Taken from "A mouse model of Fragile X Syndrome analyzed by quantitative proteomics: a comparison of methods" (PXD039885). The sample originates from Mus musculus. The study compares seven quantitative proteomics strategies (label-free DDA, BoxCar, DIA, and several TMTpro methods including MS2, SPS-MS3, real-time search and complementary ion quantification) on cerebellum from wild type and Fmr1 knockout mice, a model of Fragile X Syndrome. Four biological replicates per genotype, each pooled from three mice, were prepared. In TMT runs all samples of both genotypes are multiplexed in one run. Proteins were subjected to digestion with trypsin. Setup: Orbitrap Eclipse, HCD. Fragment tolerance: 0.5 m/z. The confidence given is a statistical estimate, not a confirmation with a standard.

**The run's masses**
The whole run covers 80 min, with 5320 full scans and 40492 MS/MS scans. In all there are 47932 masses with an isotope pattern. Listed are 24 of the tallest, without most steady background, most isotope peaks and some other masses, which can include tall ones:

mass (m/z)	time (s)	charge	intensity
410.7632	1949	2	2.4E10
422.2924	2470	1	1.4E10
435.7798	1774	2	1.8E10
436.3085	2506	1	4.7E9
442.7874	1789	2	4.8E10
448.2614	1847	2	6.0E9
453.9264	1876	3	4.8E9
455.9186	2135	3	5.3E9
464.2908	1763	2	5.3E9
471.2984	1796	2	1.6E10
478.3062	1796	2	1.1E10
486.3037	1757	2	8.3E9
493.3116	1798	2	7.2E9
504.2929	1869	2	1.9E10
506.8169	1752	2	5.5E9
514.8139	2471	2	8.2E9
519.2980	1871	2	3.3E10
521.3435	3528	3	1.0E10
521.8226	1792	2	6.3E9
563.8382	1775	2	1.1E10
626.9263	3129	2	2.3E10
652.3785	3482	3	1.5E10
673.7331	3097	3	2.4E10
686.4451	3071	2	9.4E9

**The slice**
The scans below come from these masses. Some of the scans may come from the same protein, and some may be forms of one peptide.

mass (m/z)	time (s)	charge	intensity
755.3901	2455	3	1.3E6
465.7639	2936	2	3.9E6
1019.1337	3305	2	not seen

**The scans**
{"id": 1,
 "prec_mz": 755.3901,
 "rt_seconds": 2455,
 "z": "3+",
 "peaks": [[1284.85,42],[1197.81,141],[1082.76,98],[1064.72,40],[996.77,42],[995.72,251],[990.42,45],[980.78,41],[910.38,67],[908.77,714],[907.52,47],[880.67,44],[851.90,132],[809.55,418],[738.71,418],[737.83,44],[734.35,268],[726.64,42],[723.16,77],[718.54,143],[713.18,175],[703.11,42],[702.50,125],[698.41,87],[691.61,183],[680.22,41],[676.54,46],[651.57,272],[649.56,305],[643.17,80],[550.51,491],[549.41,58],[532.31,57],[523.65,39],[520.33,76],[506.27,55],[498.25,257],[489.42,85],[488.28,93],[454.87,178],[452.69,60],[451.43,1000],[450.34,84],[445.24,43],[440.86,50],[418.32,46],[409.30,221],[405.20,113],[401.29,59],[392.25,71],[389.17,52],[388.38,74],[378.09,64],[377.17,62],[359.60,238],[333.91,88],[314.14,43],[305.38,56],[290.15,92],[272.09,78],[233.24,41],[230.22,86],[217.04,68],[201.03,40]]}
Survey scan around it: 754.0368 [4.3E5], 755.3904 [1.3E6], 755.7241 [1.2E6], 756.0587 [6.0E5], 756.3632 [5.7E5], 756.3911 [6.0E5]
Top candidate: [TMTpro]-SQEC[Carbamidomethyl]VSSDSELSTVK[TMTpro]
Certainty: 99%
Annotation:
  451.43 y(1)+
  520.33 b(2)+
  550.51 y(2)+
  643.17 b(9)++
  649.56 b(3)+
  651.57 y(3)+
  738.71 y(4)+
  809.55 b(4)+
  851.90 y(5)+
  880.67 a(5)+
  908.77 b(5)+
  980.78 y(6)+
  995.72 b(6)+
  996.77 b(6)+ isotope
  1064.72 b(7)-H2O+
  1082.76 b(7)+
  1197.81 b(8)+
  1284.85 b(9)+

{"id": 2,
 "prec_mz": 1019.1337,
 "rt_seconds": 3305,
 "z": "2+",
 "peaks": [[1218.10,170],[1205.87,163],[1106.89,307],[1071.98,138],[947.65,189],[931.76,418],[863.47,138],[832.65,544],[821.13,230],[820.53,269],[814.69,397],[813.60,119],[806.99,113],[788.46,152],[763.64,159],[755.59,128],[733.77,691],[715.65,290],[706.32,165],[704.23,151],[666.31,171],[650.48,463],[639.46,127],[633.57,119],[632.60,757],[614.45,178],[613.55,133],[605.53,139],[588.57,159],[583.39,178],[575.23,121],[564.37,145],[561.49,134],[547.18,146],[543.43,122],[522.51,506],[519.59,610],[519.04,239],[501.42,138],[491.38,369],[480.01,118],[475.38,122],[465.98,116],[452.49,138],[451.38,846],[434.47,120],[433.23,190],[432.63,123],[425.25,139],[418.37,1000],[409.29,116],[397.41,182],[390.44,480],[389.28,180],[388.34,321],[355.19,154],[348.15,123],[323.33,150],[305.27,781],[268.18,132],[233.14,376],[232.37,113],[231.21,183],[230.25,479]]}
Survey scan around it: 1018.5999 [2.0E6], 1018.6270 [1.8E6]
Top candidate: [TMTpro]-ITITVVSAQGLQAK[TMTpro]
Certainty: 99%
Annotation:
  390.44 a(1)+
  418.37 b(1)+
  451.38 y(1)+
  452.49 y(1)+ isotope
  491.38 a(2)+
  501.42 b(2)-H2O+
  519.59 b(2)+
  522.51 y(2)+
  614.45 b(3)-H2O+
  632.60 b(3)+
  633.57 b(3)+ isotope
  650.48 y(3)+
  715.65 b(4)-H2O+
  733.77 b(4)+
  763.64 y(4)+
  814.69 b(5)-H2O+
  820.53 y(5)+
  832.65 b(5)+
  931.76 b(6)+
  1106.89 y(8)+
  1205.87 y(9)+

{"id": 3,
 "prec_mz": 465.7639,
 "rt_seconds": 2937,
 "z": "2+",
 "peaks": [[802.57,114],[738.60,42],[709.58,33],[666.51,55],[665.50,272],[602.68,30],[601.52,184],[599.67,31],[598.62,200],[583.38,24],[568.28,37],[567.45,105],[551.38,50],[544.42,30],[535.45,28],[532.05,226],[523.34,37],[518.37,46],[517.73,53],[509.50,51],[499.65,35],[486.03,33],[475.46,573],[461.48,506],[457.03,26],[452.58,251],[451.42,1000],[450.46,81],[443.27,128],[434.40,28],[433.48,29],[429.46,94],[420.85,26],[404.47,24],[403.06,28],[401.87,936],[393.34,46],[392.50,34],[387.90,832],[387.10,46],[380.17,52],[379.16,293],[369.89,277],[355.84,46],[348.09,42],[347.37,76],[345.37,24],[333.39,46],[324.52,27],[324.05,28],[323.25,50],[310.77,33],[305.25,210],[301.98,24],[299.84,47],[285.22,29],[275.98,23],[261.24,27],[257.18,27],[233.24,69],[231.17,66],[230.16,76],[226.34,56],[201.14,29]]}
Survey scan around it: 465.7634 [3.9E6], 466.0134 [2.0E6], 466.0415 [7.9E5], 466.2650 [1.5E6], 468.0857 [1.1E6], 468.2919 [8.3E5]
Top candidate: unidentified

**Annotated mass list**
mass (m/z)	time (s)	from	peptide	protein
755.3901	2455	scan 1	[TMTpro]-SQEC[Carbamidomethyl]VSSDSELSTVK[TMTpro]	Unc13c
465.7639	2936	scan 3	unknown	-
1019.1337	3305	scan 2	[TMTpro]-ITITVVSAQGLQAK[TMTpro]	Unc13c

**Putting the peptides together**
- Scans 1 and 2: 2 peptides of Protein unc-13 homolog C (Unc13c, Q8K0T7). These scans cover residues 187-201 and 1218-1231 of its 2210 residues.